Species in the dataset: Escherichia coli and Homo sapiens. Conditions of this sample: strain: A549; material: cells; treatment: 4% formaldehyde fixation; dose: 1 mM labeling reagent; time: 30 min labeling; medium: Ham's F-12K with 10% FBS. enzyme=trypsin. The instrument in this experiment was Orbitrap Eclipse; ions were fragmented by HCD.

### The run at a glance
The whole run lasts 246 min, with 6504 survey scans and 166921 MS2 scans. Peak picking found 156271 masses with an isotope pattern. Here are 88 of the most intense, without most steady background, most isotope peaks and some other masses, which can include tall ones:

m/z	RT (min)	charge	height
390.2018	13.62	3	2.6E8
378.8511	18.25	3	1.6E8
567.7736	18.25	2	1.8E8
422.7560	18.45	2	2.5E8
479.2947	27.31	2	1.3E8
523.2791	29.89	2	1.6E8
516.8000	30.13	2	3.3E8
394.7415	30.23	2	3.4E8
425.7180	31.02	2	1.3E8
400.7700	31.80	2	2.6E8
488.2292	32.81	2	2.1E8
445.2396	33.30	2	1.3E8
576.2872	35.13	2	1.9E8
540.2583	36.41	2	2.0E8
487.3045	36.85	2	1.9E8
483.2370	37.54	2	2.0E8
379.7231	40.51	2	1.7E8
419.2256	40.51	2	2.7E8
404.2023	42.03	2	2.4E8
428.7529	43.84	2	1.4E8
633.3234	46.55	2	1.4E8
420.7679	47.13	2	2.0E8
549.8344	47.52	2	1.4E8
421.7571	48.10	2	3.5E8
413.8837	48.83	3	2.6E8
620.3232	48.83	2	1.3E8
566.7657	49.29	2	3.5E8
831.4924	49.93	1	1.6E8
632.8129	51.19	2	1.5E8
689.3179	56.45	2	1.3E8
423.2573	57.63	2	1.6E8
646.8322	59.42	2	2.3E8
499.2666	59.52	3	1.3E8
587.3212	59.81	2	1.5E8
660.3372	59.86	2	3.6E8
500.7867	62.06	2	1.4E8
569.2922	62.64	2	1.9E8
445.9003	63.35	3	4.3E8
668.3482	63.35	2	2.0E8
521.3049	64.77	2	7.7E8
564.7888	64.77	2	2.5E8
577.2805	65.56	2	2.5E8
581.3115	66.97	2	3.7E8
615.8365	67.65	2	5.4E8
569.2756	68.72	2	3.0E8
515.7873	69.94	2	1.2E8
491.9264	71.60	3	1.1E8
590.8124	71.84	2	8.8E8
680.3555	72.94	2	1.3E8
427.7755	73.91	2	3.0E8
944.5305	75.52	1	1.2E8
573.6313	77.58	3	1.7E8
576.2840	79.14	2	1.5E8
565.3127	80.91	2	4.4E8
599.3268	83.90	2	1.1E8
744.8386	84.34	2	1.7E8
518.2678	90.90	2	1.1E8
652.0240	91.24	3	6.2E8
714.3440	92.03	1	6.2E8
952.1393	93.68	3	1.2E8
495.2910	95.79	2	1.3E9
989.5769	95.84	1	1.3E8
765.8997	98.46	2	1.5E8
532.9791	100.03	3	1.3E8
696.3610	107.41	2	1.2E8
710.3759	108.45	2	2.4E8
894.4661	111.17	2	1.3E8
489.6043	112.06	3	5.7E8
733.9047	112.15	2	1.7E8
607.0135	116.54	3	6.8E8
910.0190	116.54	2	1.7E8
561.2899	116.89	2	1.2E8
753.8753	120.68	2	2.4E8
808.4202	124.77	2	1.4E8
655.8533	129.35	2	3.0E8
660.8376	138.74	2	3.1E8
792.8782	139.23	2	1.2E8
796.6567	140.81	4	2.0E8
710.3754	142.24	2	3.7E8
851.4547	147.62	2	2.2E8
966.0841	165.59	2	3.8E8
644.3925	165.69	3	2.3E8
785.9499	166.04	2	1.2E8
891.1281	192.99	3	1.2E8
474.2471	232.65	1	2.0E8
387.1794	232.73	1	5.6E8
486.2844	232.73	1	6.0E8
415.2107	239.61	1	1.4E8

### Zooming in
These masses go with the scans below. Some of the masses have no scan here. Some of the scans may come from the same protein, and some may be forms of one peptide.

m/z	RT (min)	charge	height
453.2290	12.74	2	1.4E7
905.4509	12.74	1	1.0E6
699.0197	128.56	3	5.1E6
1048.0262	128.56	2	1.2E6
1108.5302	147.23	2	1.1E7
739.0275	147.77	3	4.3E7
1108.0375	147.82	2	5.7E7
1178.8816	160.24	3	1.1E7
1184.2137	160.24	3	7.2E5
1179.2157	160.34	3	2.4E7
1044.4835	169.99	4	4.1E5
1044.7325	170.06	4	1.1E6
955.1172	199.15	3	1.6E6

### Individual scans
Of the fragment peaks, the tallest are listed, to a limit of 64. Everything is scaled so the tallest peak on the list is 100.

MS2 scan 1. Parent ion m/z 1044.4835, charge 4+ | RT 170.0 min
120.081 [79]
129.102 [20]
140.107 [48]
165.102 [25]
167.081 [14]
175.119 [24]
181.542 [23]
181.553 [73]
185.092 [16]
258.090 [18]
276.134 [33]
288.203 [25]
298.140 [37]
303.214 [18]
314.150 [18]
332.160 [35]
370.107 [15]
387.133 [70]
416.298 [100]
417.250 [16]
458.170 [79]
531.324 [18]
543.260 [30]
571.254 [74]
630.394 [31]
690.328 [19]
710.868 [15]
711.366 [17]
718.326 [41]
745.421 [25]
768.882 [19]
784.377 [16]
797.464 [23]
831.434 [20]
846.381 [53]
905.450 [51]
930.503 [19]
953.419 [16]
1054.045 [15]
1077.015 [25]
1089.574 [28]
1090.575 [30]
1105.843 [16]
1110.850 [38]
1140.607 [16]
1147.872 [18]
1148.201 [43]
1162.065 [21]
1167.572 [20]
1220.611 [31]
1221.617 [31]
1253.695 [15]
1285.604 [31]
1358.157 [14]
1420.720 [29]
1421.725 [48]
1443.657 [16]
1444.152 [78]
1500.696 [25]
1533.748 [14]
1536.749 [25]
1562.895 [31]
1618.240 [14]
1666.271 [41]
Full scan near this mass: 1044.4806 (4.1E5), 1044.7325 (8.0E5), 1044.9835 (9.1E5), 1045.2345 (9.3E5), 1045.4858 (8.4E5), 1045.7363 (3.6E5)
Candidate: C(cam)PEALFQPSFLGMESC(cam)GIHETTFNSIMK(cam)C(cam)DVDIRK (40%) or another sequence or form (60%)
Marked peaks: [(120.081, "immonium F"), (129.102, "y1-18"), (258.090, "b2"), (298.140, "internal PEA"), (303.214, "y2"), (314.150, "internal PSF-18"), (332.160, "internal PSF"), (387.133, "b3"), (416.298, "y3"), (458.170, "b4"), (531.324, "y4"), (543.260, "a5"), (571.254, "b5"), (630.394, "y5"), (690.328, "a6"), (711.366, "y11^2"), (718.326, "b6"), (745.421, "y6"), (846.381, "b7"), (905.450, "y7"), (1090.575, "y8"), (1221.617, "y9"), (1421.725, "y11")]

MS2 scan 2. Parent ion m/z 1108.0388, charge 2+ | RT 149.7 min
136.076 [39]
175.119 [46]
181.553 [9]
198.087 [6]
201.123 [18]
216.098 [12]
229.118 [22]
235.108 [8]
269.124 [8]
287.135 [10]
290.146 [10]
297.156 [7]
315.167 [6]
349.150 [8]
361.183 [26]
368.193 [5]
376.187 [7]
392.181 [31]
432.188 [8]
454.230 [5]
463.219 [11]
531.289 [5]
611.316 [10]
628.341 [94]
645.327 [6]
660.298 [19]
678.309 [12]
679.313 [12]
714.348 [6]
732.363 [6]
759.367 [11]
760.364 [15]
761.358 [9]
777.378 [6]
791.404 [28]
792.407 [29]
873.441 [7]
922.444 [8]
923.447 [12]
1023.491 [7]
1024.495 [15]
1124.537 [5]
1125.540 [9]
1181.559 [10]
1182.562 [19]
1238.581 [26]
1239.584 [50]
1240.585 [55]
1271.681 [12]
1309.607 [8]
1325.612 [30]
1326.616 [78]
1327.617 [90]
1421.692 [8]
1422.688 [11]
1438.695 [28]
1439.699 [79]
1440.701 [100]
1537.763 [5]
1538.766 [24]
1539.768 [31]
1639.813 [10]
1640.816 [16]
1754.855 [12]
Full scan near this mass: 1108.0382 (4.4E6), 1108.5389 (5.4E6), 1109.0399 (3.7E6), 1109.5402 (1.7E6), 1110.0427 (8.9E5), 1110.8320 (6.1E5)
Candidate: DLYANTVLSGGTTMYPGIADR (99%)
Marked peaks: [(136.076, "immonium Y"), (175.119, "y1"), (198.087, "internal NT-18"), (201.123, "a2"), (216.098, "internal NT"), (229.118, "b2"), (235.108, "internal YA"), (269.124, "internal ANT-18"), (287.135, "internal ANT"), (290.146, "y2"), (297.156, "internal NTV-18"), (315.167, "internal NTV"), (349.150, "internal YAN"), (361.183, "y3"), (392.181, "b3"), (454.230, "internal PGIAD"), (463.219, "b4"), (531.289, "y5"), (611.316, "y6-17"), (628.341, "y6"), (660.298, "b6-18"), (678.309, "b6"), (759.367, "b7-18"), (777.378, "b7"), (791.404, "y7"), (873.441, "b8-17"), (922.444, "y8"), (1023.491, "y9"), (1124.537, "y10"), (1181.559, "y11"), (1238.581, "y12"), (1325.612, "y13"), (1438.695, "y14"), (1537.763, "y15")]

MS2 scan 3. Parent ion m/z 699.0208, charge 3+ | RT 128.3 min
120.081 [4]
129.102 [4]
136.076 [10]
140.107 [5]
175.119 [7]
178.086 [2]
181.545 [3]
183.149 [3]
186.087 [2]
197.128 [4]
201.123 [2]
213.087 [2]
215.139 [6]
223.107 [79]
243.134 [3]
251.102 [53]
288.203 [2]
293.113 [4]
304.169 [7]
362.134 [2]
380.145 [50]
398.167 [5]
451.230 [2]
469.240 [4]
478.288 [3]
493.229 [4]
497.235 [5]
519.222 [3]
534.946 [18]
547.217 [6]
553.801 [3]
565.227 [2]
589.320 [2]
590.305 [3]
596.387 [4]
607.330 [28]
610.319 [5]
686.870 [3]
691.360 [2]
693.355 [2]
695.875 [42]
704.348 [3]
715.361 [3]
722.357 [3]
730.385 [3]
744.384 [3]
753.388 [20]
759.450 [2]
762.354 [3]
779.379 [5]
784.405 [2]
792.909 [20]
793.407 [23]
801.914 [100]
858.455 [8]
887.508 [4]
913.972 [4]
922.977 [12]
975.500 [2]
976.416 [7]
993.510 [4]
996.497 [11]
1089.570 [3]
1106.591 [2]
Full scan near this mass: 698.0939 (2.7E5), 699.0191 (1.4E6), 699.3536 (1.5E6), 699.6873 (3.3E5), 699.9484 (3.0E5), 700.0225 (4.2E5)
Candidate: SYELPDGQVITIGN(deam)ERFR (99%)
Marked peaks: [(120.081, "immonium F"), (136.076, "immonium Y"), (175.119, "y1"), (186.087, "internal GQ"), (197.128, "internal IT-18"), (213.087, "internal PD"), (215.139, "internal IT"), (223.107, "a2"), (243.134, "internal EL"), (251.102, "b2"), (293.113, "internal YE"), (304.169, "y4^2"), (362.134, "b3-18"), (380.145, "b3"), (398.167, "internal PDGQ"), (478.288, "y3"), (493.229, "b4"), (497.235, "internal PDGQV"), (553.801, "y9^2"), (589.320, "y4-18"), (590.305, "y4-17"), (607.330, "y4"), (610.319, "internal PDGQVI"), (686.870, "y12-18^2"), (695.875, "y12^2"), (704.348, "y5-18"), (722.357, "y5"), (744.384, "y13-18^2"), (753.388, "y13^2"), (762.354, "y6-17"), (779.379, "y6"), (792.909, "y14-18^2"), (793.407, "y14-17^2"), (801.914, "y14^2"), (858.455, "y15^2"), (913.972, "y16-18^2"), (922.977, "y16^2"), (975.500, "y8-18"), (993.510, "y8"), (1089.570, "y9-17"), (1106.591, "y9")]

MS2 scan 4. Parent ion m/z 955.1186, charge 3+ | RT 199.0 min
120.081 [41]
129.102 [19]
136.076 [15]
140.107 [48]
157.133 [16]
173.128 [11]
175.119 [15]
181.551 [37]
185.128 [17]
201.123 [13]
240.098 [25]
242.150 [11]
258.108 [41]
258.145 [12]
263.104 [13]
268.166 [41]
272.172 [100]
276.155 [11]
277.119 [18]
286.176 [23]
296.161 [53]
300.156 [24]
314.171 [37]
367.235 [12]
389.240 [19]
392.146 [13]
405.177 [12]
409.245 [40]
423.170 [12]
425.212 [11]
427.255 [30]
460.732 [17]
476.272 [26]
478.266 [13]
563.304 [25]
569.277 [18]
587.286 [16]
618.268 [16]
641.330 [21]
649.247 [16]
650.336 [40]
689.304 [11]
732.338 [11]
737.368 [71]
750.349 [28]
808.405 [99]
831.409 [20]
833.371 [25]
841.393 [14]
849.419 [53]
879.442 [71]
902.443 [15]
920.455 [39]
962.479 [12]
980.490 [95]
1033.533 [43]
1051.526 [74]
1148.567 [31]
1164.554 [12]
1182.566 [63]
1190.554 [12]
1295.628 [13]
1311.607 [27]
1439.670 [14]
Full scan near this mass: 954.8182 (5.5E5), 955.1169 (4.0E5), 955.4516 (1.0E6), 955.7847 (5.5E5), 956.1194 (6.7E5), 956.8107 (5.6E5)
Candidate: EK(prop)LC(cam)YVALDFEQEMATAASSSSLEK (85%) or another sequence or form (15%)
Marked peaks: [(120.081, "immonium F"), (129.102, "y1-18"), (136.076, "immonium Y"), (157.133, "internal AL-28"), (173.128, "internal SL-28"), (185.128, "internal AL"), (201.123, "internal SL"), (240.098, "internal EQ-18"), (258.108, "internal EQ"), (258.145, "y2-18"), (263.104, "internal DF"), (276.155, "y2"), (277.119, "internal FE"), (286.176, "a2"), (296.161, "b2-18"), (300.156, "internal ALD"), (314.171, "b2"), (389.240, "y3"), (392.146, "internal DFE"), (405.177, "internal FEQ"), (409.245, "b3-18"), (423.170, "internal C(cam)YV"), (425.212, "b6^2"), (427.255, "b3"), (460.732, "b7^2"), (476.272, "y4"), (563.304, "y5"), (569.277, "b4-18"), (587.286, "b4"), (650.336, "y6"), (732.338, "b5-18"), (737.368, "y7"), (750.349, "b5"), (808.405, "y8"), (831.409, "b6-18"), (841.393, "b13^2"), (849.419, "b6"), (879.442, "y9"), (902.443, "b7-18"), (920.455, "b7"), (962.479, "y10-18"), (980.490, "y10"), (1033.533, "b8"), (1051.526, "y11"), (1148.567, "b9"), (1164.554, "y12-18"), (1182.566, "y12"), (1295.628, "b10"), (1311.607, "y13"), (1439.670, "y14")]

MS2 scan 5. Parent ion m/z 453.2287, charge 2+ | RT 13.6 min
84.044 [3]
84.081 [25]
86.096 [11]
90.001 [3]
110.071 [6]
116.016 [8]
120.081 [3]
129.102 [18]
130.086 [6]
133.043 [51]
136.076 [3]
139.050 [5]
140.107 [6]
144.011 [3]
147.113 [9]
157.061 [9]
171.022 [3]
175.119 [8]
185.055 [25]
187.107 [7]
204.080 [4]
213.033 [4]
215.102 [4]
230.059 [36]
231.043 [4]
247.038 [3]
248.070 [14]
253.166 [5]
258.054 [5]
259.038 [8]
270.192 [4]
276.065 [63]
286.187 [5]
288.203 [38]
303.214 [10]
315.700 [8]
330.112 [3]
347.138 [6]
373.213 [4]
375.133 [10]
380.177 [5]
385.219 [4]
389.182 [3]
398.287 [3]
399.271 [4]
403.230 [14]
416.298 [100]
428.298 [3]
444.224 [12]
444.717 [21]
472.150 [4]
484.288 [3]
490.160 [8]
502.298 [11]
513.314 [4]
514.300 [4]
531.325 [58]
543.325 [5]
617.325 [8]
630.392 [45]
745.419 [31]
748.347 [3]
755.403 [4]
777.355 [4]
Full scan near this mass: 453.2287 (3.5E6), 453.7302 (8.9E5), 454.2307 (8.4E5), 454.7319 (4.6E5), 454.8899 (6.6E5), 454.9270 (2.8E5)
Candidate: C(cam)DVDIRK (99%)
Marked peaks: [(84.081, "immonium K-17"), (86.096, "immonium L/I"), (129.102, "y1-18"), (130.086, "y1-17"), (133.043, "a1"), (147.113, "y1"), (187.107, "internal DV-28"), (215.102, "internal DV"), (248.070, "a2"), (258.054, "b2-18"), (270.192, "internal IR"), (276.065, "b2"), (286.187, "y2-17"), (303.214, "y2"), (315.700, "y5^2"), (347.138, "a3"), (373.213, "y6^2"), (375.133, "b3"), (380.177, "b6^2"), (385.219, "internal DIR"), (398.287, "y3-18"), (399.271, "y3-17"), (416.298, "y3"), (444.224, "precursor-18^2"), (444.717, "precursor-17^2"), (472.150, "b4-18"), (484.288, "internal VDIR"), (490.160, "b4"), (513.314, "y4-18"), (514.300, "y4-17"), (531.325, "y4"), (630.392, "y5"), (745.419, "y6")]

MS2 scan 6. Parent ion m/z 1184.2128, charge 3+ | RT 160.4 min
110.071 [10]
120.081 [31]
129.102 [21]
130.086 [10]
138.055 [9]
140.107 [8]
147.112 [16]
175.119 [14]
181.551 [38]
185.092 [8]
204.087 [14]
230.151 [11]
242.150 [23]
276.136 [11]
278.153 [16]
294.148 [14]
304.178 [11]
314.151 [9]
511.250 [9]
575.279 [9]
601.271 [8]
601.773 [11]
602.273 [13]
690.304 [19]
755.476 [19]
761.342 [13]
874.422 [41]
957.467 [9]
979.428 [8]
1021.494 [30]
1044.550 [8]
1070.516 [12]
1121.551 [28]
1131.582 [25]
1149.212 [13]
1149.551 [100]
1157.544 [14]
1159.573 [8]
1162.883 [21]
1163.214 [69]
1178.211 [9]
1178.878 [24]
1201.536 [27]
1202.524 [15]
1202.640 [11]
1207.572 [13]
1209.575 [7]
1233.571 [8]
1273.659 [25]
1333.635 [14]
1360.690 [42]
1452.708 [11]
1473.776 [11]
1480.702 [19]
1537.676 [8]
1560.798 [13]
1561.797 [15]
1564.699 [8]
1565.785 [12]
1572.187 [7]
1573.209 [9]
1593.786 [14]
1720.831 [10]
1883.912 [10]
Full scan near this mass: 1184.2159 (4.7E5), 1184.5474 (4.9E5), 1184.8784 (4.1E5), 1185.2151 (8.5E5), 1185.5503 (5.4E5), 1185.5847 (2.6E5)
Candidate: FRC(cam)PEALFQPSFLGM(ox)ESC(cam)GIHETTFNSIMK (85%) or another sequence or form (15%)
Marked peaks: [(110.071, "immonium H"), (120.081, "immonium F"), (129.102, "y1-18"), (130.086, "y1-17"), (147.112, "y1"), (278.153, "y2"), (304.178, "b2"), (511.250, "b8^2"), (575.279, "b9^2"), (690.304, "b5"), (761.342, "b6"), (874.422, "b7"), (979.428, "y17^2"), (1021.494, "b8"), (1070.516, "y9"), (1121.551, "a9"), (1149.551, "b9"), (1162.883, "precursor-64^3"), (1163.214, "precursor-64^3 iso1"), (1178.211, "precursor-18^3"), (1201.536, "y21^2"), (1207.572, "y10"), (1333.635, "b11"), (1452.708, "a12"), (1480.702, "b12"), (1565.785, "a13"), (1572.187, "b27-17^2"), (1593.786, "b13")]
Likely co-fragmented peptide: LQLEYC(cam)SLSAASC(cam)EPLASVLR, 2+, precursor 1184.09. Ions: y1 175.119, b2 242.150, y7 755.476, y9 1044.550, y10 1131.582, y12 1273.659, y13 1360.690, y14 1473.776, y15 1560.798, y16 1720.831

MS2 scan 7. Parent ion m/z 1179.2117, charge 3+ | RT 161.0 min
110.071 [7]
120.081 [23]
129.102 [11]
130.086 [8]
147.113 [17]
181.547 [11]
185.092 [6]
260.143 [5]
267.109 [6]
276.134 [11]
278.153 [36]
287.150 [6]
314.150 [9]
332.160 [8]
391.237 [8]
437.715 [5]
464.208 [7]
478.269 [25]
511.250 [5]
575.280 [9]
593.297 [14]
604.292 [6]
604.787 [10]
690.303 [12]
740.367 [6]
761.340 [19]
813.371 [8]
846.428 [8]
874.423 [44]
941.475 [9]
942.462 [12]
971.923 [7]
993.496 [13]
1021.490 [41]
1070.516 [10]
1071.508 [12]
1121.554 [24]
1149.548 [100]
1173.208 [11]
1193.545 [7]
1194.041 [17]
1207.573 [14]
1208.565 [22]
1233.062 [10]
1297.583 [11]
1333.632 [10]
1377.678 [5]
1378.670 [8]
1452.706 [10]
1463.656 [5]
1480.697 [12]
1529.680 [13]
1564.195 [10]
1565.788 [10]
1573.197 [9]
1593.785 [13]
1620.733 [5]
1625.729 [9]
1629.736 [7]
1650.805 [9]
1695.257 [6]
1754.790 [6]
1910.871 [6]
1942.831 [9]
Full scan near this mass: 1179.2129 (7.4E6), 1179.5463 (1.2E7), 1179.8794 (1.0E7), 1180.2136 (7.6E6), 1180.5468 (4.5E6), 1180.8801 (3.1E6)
Compared with scan 6, the neutral mass is about 15.00 Da lighter. The peaks in common include that scan's b8^2, b9, b9^2, b11, b12, b13, y1 and y2. Shifted by that mass, divided by the ion's charge: that scan's y17^2 to 971.923, y21^2 to 1194.041.
Candidate: FRC(cam)PEALFQPSFLGMESC(cam)GIHETTFN(deam)SIMK (99%)
Marked peaks: [(110.071, "immonium H"), (120.081, "immonium F"), (129.102, "y1-18"), (130.086, "y1-17"), (147.113, "y1"), (185.092, "internal PS"), (260.143, "y2-18"), (267.109, "internal HE"), (276.134, "internal FQ"), (278.153, "y2"), (287.150, "b2-17"), (314.150, "internal PSF-18"), (332.160, "internal PSF"), (391.237, "y3"), (437.715, "b7^2"), (464.208, "b3"), (478.269, "y4"), (511.250, "b8^2"), (575.280, "b9^2"), (593.297, "y5"), (604.787, "y10^2"), (690.303, "b5"), (740.367, "y6"), (761.340, "b6"), (813.371, "y14^2"), (846.428, "a7"), (874.423, "b7"), (942.462, "y8"), (971.923, "y17^2"), (993.496, "a8"), (1021.490, "b8"), (1071.508, "y9"), (1121.554, "a9"), (1149.548, "b9"), (1173.208, "precursor-18^3"), (1194.041, "y21^2"), (1208.565, "y10"), (1233.062, "b21^2"), (1297.583, "b22^2"), (1333.632, "b11"), (1378.670, "y12"), (1452.706, "a12"), (1480.697, "b12"), (1529.680, "b26^2"), (1564.195, "b27-18^2"), (1565.788, "a13"), (1573.197, "b27^2"), (1593.785, "b13"), (1620.733, "b28-18^2"), (1625.729, "y14"), (1629.736, "b28^2"), (1650.805, "b14"), (1695.257, "b29^2"), (1942.831, "y17")]

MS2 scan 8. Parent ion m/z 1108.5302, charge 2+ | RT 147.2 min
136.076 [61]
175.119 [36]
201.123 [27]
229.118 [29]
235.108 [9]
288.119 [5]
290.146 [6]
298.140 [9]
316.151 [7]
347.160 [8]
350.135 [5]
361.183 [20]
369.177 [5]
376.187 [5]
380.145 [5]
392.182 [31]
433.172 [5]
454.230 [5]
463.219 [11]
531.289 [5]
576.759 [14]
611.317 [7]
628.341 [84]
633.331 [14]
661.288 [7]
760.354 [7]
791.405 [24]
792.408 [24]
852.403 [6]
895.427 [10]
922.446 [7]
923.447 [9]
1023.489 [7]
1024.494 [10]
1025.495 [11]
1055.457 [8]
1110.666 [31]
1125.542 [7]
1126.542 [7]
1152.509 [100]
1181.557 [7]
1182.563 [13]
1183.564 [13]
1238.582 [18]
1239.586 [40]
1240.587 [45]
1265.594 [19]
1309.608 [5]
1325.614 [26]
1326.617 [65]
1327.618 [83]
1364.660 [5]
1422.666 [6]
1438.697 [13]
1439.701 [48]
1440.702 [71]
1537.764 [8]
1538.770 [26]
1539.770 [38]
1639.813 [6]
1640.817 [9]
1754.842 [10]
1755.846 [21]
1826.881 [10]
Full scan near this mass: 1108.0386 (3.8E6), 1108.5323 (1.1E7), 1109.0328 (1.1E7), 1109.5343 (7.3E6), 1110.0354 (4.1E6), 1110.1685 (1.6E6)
Candidate: unknown

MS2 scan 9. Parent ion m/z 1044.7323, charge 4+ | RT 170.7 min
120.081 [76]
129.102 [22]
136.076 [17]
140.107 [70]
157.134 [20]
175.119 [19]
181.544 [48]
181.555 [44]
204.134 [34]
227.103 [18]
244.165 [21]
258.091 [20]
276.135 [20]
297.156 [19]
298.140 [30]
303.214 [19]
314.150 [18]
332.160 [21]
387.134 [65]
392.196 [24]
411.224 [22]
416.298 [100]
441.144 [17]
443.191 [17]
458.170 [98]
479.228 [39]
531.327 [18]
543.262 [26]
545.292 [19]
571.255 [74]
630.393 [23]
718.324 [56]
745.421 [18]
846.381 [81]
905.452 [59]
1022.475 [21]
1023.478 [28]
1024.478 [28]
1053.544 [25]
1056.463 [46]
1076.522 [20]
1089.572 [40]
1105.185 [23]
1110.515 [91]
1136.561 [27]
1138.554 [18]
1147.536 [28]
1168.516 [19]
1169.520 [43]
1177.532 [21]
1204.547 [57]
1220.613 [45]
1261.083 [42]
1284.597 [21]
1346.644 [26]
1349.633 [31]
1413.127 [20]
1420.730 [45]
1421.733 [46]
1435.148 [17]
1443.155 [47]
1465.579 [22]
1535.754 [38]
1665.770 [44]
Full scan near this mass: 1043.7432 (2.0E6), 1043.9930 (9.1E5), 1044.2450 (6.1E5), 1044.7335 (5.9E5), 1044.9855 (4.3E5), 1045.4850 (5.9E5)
Candidate: C(cam)PEALFQPSFLGMESC(cam)GIHETTFNSIM(ox)K(ac)C(cam)DVDIRK (30%) or another sequence or form (70%)
Marked peaks: [(120.081, "immonium F"), (129.102, "y1-18"), (258.091, "b2"), (298.140, "internal PEA"), (303.214, "y2"), (314.150, "internal PSF-18"), (332.160, "internal PSF"), (387.134, "b3"), (411.224, "internal PEAL"), (416.298, "y3"), (458.170, "b4"), (531.327, "y4"), (543.262, "a5"), (571.255, "b5"), (630.393, "y5"), (718.324, "b6"), (745.421, "y6"), (846.381, "b7"), (905.452, "y7"), (1076.522, "y17^2"), (1177.532, "b10"), (1435.148, "y24-17^2"), (1665.770, "y28^2")]

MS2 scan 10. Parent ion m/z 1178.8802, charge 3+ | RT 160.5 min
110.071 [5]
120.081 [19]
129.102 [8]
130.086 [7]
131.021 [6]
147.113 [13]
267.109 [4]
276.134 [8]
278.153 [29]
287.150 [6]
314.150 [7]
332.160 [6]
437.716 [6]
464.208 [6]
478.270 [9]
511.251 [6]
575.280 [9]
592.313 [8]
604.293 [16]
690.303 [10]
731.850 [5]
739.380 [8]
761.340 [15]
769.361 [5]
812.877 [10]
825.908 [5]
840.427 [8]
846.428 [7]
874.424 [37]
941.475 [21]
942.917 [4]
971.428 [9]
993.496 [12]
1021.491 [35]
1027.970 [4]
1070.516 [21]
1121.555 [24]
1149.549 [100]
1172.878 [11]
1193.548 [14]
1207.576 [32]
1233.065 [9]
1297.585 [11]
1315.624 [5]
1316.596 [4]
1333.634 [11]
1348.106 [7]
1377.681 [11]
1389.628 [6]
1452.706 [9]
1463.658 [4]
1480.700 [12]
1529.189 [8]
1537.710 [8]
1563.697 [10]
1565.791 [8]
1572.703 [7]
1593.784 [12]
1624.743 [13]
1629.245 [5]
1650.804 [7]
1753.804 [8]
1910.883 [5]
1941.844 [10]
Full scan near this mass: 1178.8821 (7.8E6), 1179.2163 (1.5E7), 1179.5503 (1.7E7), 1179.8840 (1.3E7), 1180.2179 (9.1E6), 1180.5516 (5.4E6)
Relative to scan 7, the neutral mass is about 0.99 Da lighter. The peaks in common include scan 7's b12, b13, b14, b21^2, b22^2, y1, y2 and y4. Moved by the same mass, divided by the ion's charge: that scan's b26^2 to 1529.189, b27^2 to 1572.703, b28^2 to 1629.245, y5 to 592.313, y6 to 739.380.
Candidate: FRC(cam)PEALFQPSFLGMESC(cam)GIHETTFNSIMK (99%)
Marked peaks: [(110.071, "immonium H"), (120.081, "immonium F"), (129.102, "y1-18"), (130.086, "y1-17"), (147.113, "y1"), (267.109, "internal HE"), (276.134, "internal FQ"), (278.153, "y2"), (287.150, "b2-17"), (314.150, "internal PSF-18"), (332.160, "internal PSF"), (437.716, "b7^2"), (464.208, "b3"), (478.270, "y4"), (511.251, "b8^2"), (575.280, "b9^2"), (592.313, "y5"), (604.293, "y10^2"), (690.303, "b5"), (731.850, "b12-18^2"), (739.380, "y6"), (761.340, "b6"), (769.361, "y13^2"), (812.877, "y14^2"), (825.908, "b14^2"), (840.427, "y7"), (846.428, "a7"), (874.424, "b7"), (941.475, "y8"), (942.917, "y16^2"), (971.428, "y17^2"), (993.496, "a8"), (1021.491, "b8"), (1027.970, "y18^2"), (1070.516, "y9"), (1121.555, "a9"), (1149.549, "b9"), (1172.878, "precursor-18^3"), (1193.548, "y21^2"), (1207.576, "y10"), (1233.065, "b21^2"), (1297.585, "b22^2"), (1315.624, "b11-18"), (1333.634, "b11"), (1348.106, "b23^2"), (1377.681, "y12"), (1389.628, "b24-18^2"), (1452.706, "a12"), (1480.700, "b12"), (1529.189, "b26^2"), (1537.710, "y13"), (1563.697, "b27-18^2"), (1565.791, "a13"), (1572.703, "b27^2"), (1593.784, "b13"), (1624.743, "y14"), (1629.245, "b28^2"), (1650.804, "b14"), (1910.883, "b16"), (1941.844, "y17")]

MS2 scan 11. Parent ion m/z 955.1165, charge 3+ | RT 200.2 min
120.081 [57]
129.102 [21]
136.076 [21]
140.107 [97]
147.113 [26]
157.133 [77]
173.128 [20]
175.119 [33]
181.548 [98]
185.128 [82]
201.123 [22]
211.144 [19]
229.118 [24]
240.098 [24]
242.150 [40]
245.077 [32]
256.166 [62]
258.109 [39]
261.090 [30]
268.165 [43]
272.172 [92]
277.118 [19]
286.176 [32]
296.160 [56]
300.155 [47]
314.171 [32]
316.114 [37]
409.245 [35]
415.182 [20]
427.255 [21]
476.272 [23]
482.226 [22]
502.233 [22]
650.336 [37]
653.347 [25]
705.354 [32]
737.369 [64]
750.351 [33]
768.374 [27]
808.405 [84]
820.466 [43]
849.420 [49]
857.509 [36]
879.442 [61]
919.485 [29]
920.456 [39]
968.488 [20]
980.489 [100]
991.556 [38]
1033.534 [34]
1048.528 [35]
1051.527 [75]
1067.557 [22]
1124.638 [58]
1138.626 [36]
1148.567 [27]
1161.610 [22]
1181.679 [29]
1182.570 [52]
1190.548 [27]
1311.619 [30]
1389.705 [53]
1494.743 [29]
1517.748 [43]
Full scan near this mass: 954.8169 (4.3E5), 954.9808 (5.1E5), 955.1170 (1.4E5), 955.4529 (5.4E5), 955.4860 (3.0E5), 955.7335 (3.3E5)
Same precursor as scan 4. Shared peaks include scan 4's y6, y7, y8, y9, y10, y11, y12 and y13.
Candidate: EK(prop)LC(cam)YVALDFEQEMATAASSSSLEK (85%) or another sequence or form (15%)
Marked peaks: [(120.081, "immonium F"), (129.102, "y1-18"), (136.076, "immonium Y"), (147.113, "y1"), (286.176, "a2"), (296.160, "b2-18"), (300.155, "internal ALD"), (314.171, "b2"), (409.245, "b3-18"), (427.255, "b3"), (476.272, "y4"), (650.336, "y6"), (737.369, "y7"), (750.351, "b5"), (808.405, "y8"), (849.420, "b6"), (879.442, "y9"), (920.456, "b7"), (980.489, "y10"), (1033.534, "b8"), (1051.527, "y11"), (1148.567, "b9"), (1182.570, "y12"), (1311.619, "y13")]

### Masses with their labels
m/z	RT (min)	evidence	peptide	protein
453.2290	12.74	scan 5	C(cam)DVDIRK	ACTG1 (or a close relative)
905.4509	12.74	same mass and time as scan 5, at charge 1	C(cam)DVDIRK	ACTG1 (or a close relative)
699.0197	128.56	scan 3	SYELPDGQVITIGN(deam)ERFR	ACTG1 (or a close relative)
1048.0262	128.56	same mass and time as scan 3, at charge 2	SYELPDGQVITIGN(deam)ERFR	ACTG1 (or a close relative)
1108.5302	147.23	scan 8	no label	-
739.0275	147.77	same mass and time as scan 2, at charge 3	DLYANTVLSGGTTMYPGIADR	ACTG1 (or a close relative)
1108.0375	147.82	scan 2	DLYANTVLSGGTTMYPGIADR	ACTG1 (or a close relative)
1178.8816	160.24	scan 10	FRC(cam)PEALFQPSFLGMESC(cam)GIHETTFNSIMK	ACTG1 (or a close relative)
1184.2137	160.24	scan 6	FRC(cam)PEALFQPSFLGM(ox)ESC(cam)GIHETTFNSIMK	ACTG1 (or a close relative)
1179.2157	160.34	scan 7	FRC(cam)PEALFQPSFLGMESC(cam)GIHETTFN(deam)SIMK	ACTG1 (or a close relative)
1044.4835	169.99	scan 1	C(cam)PEALFQPSFLGMESC(cam)GIHETTFNSIMK(cam)C(cam)DVDIRK (only a guess)	ACTG1 (or a close relative), if the peptide is right
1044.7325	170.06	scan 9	C(cam)PEALFQPSFLGMESC(cam)GIHETTFNSIM(ox)K(ac)C(cam)DVDIRK (only a guess)	ACTG1 (or a close relative), if the peptide is right
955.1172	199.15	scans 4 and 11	EK(prop)LC(cam)YVALDFEQEMATAASSSSLEK	ACTG1 (or a close relative)

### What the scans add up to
- Scans 2, 3, 4, 5, 6, 7, 10 and 11: 5 peptides of Actin, cytoplasmic 2 (ACTG1, P63261). These scans cover residues 214-312 of its 375 residues. Each could also come from a close relative. Scans 1 and 9 may belong here too.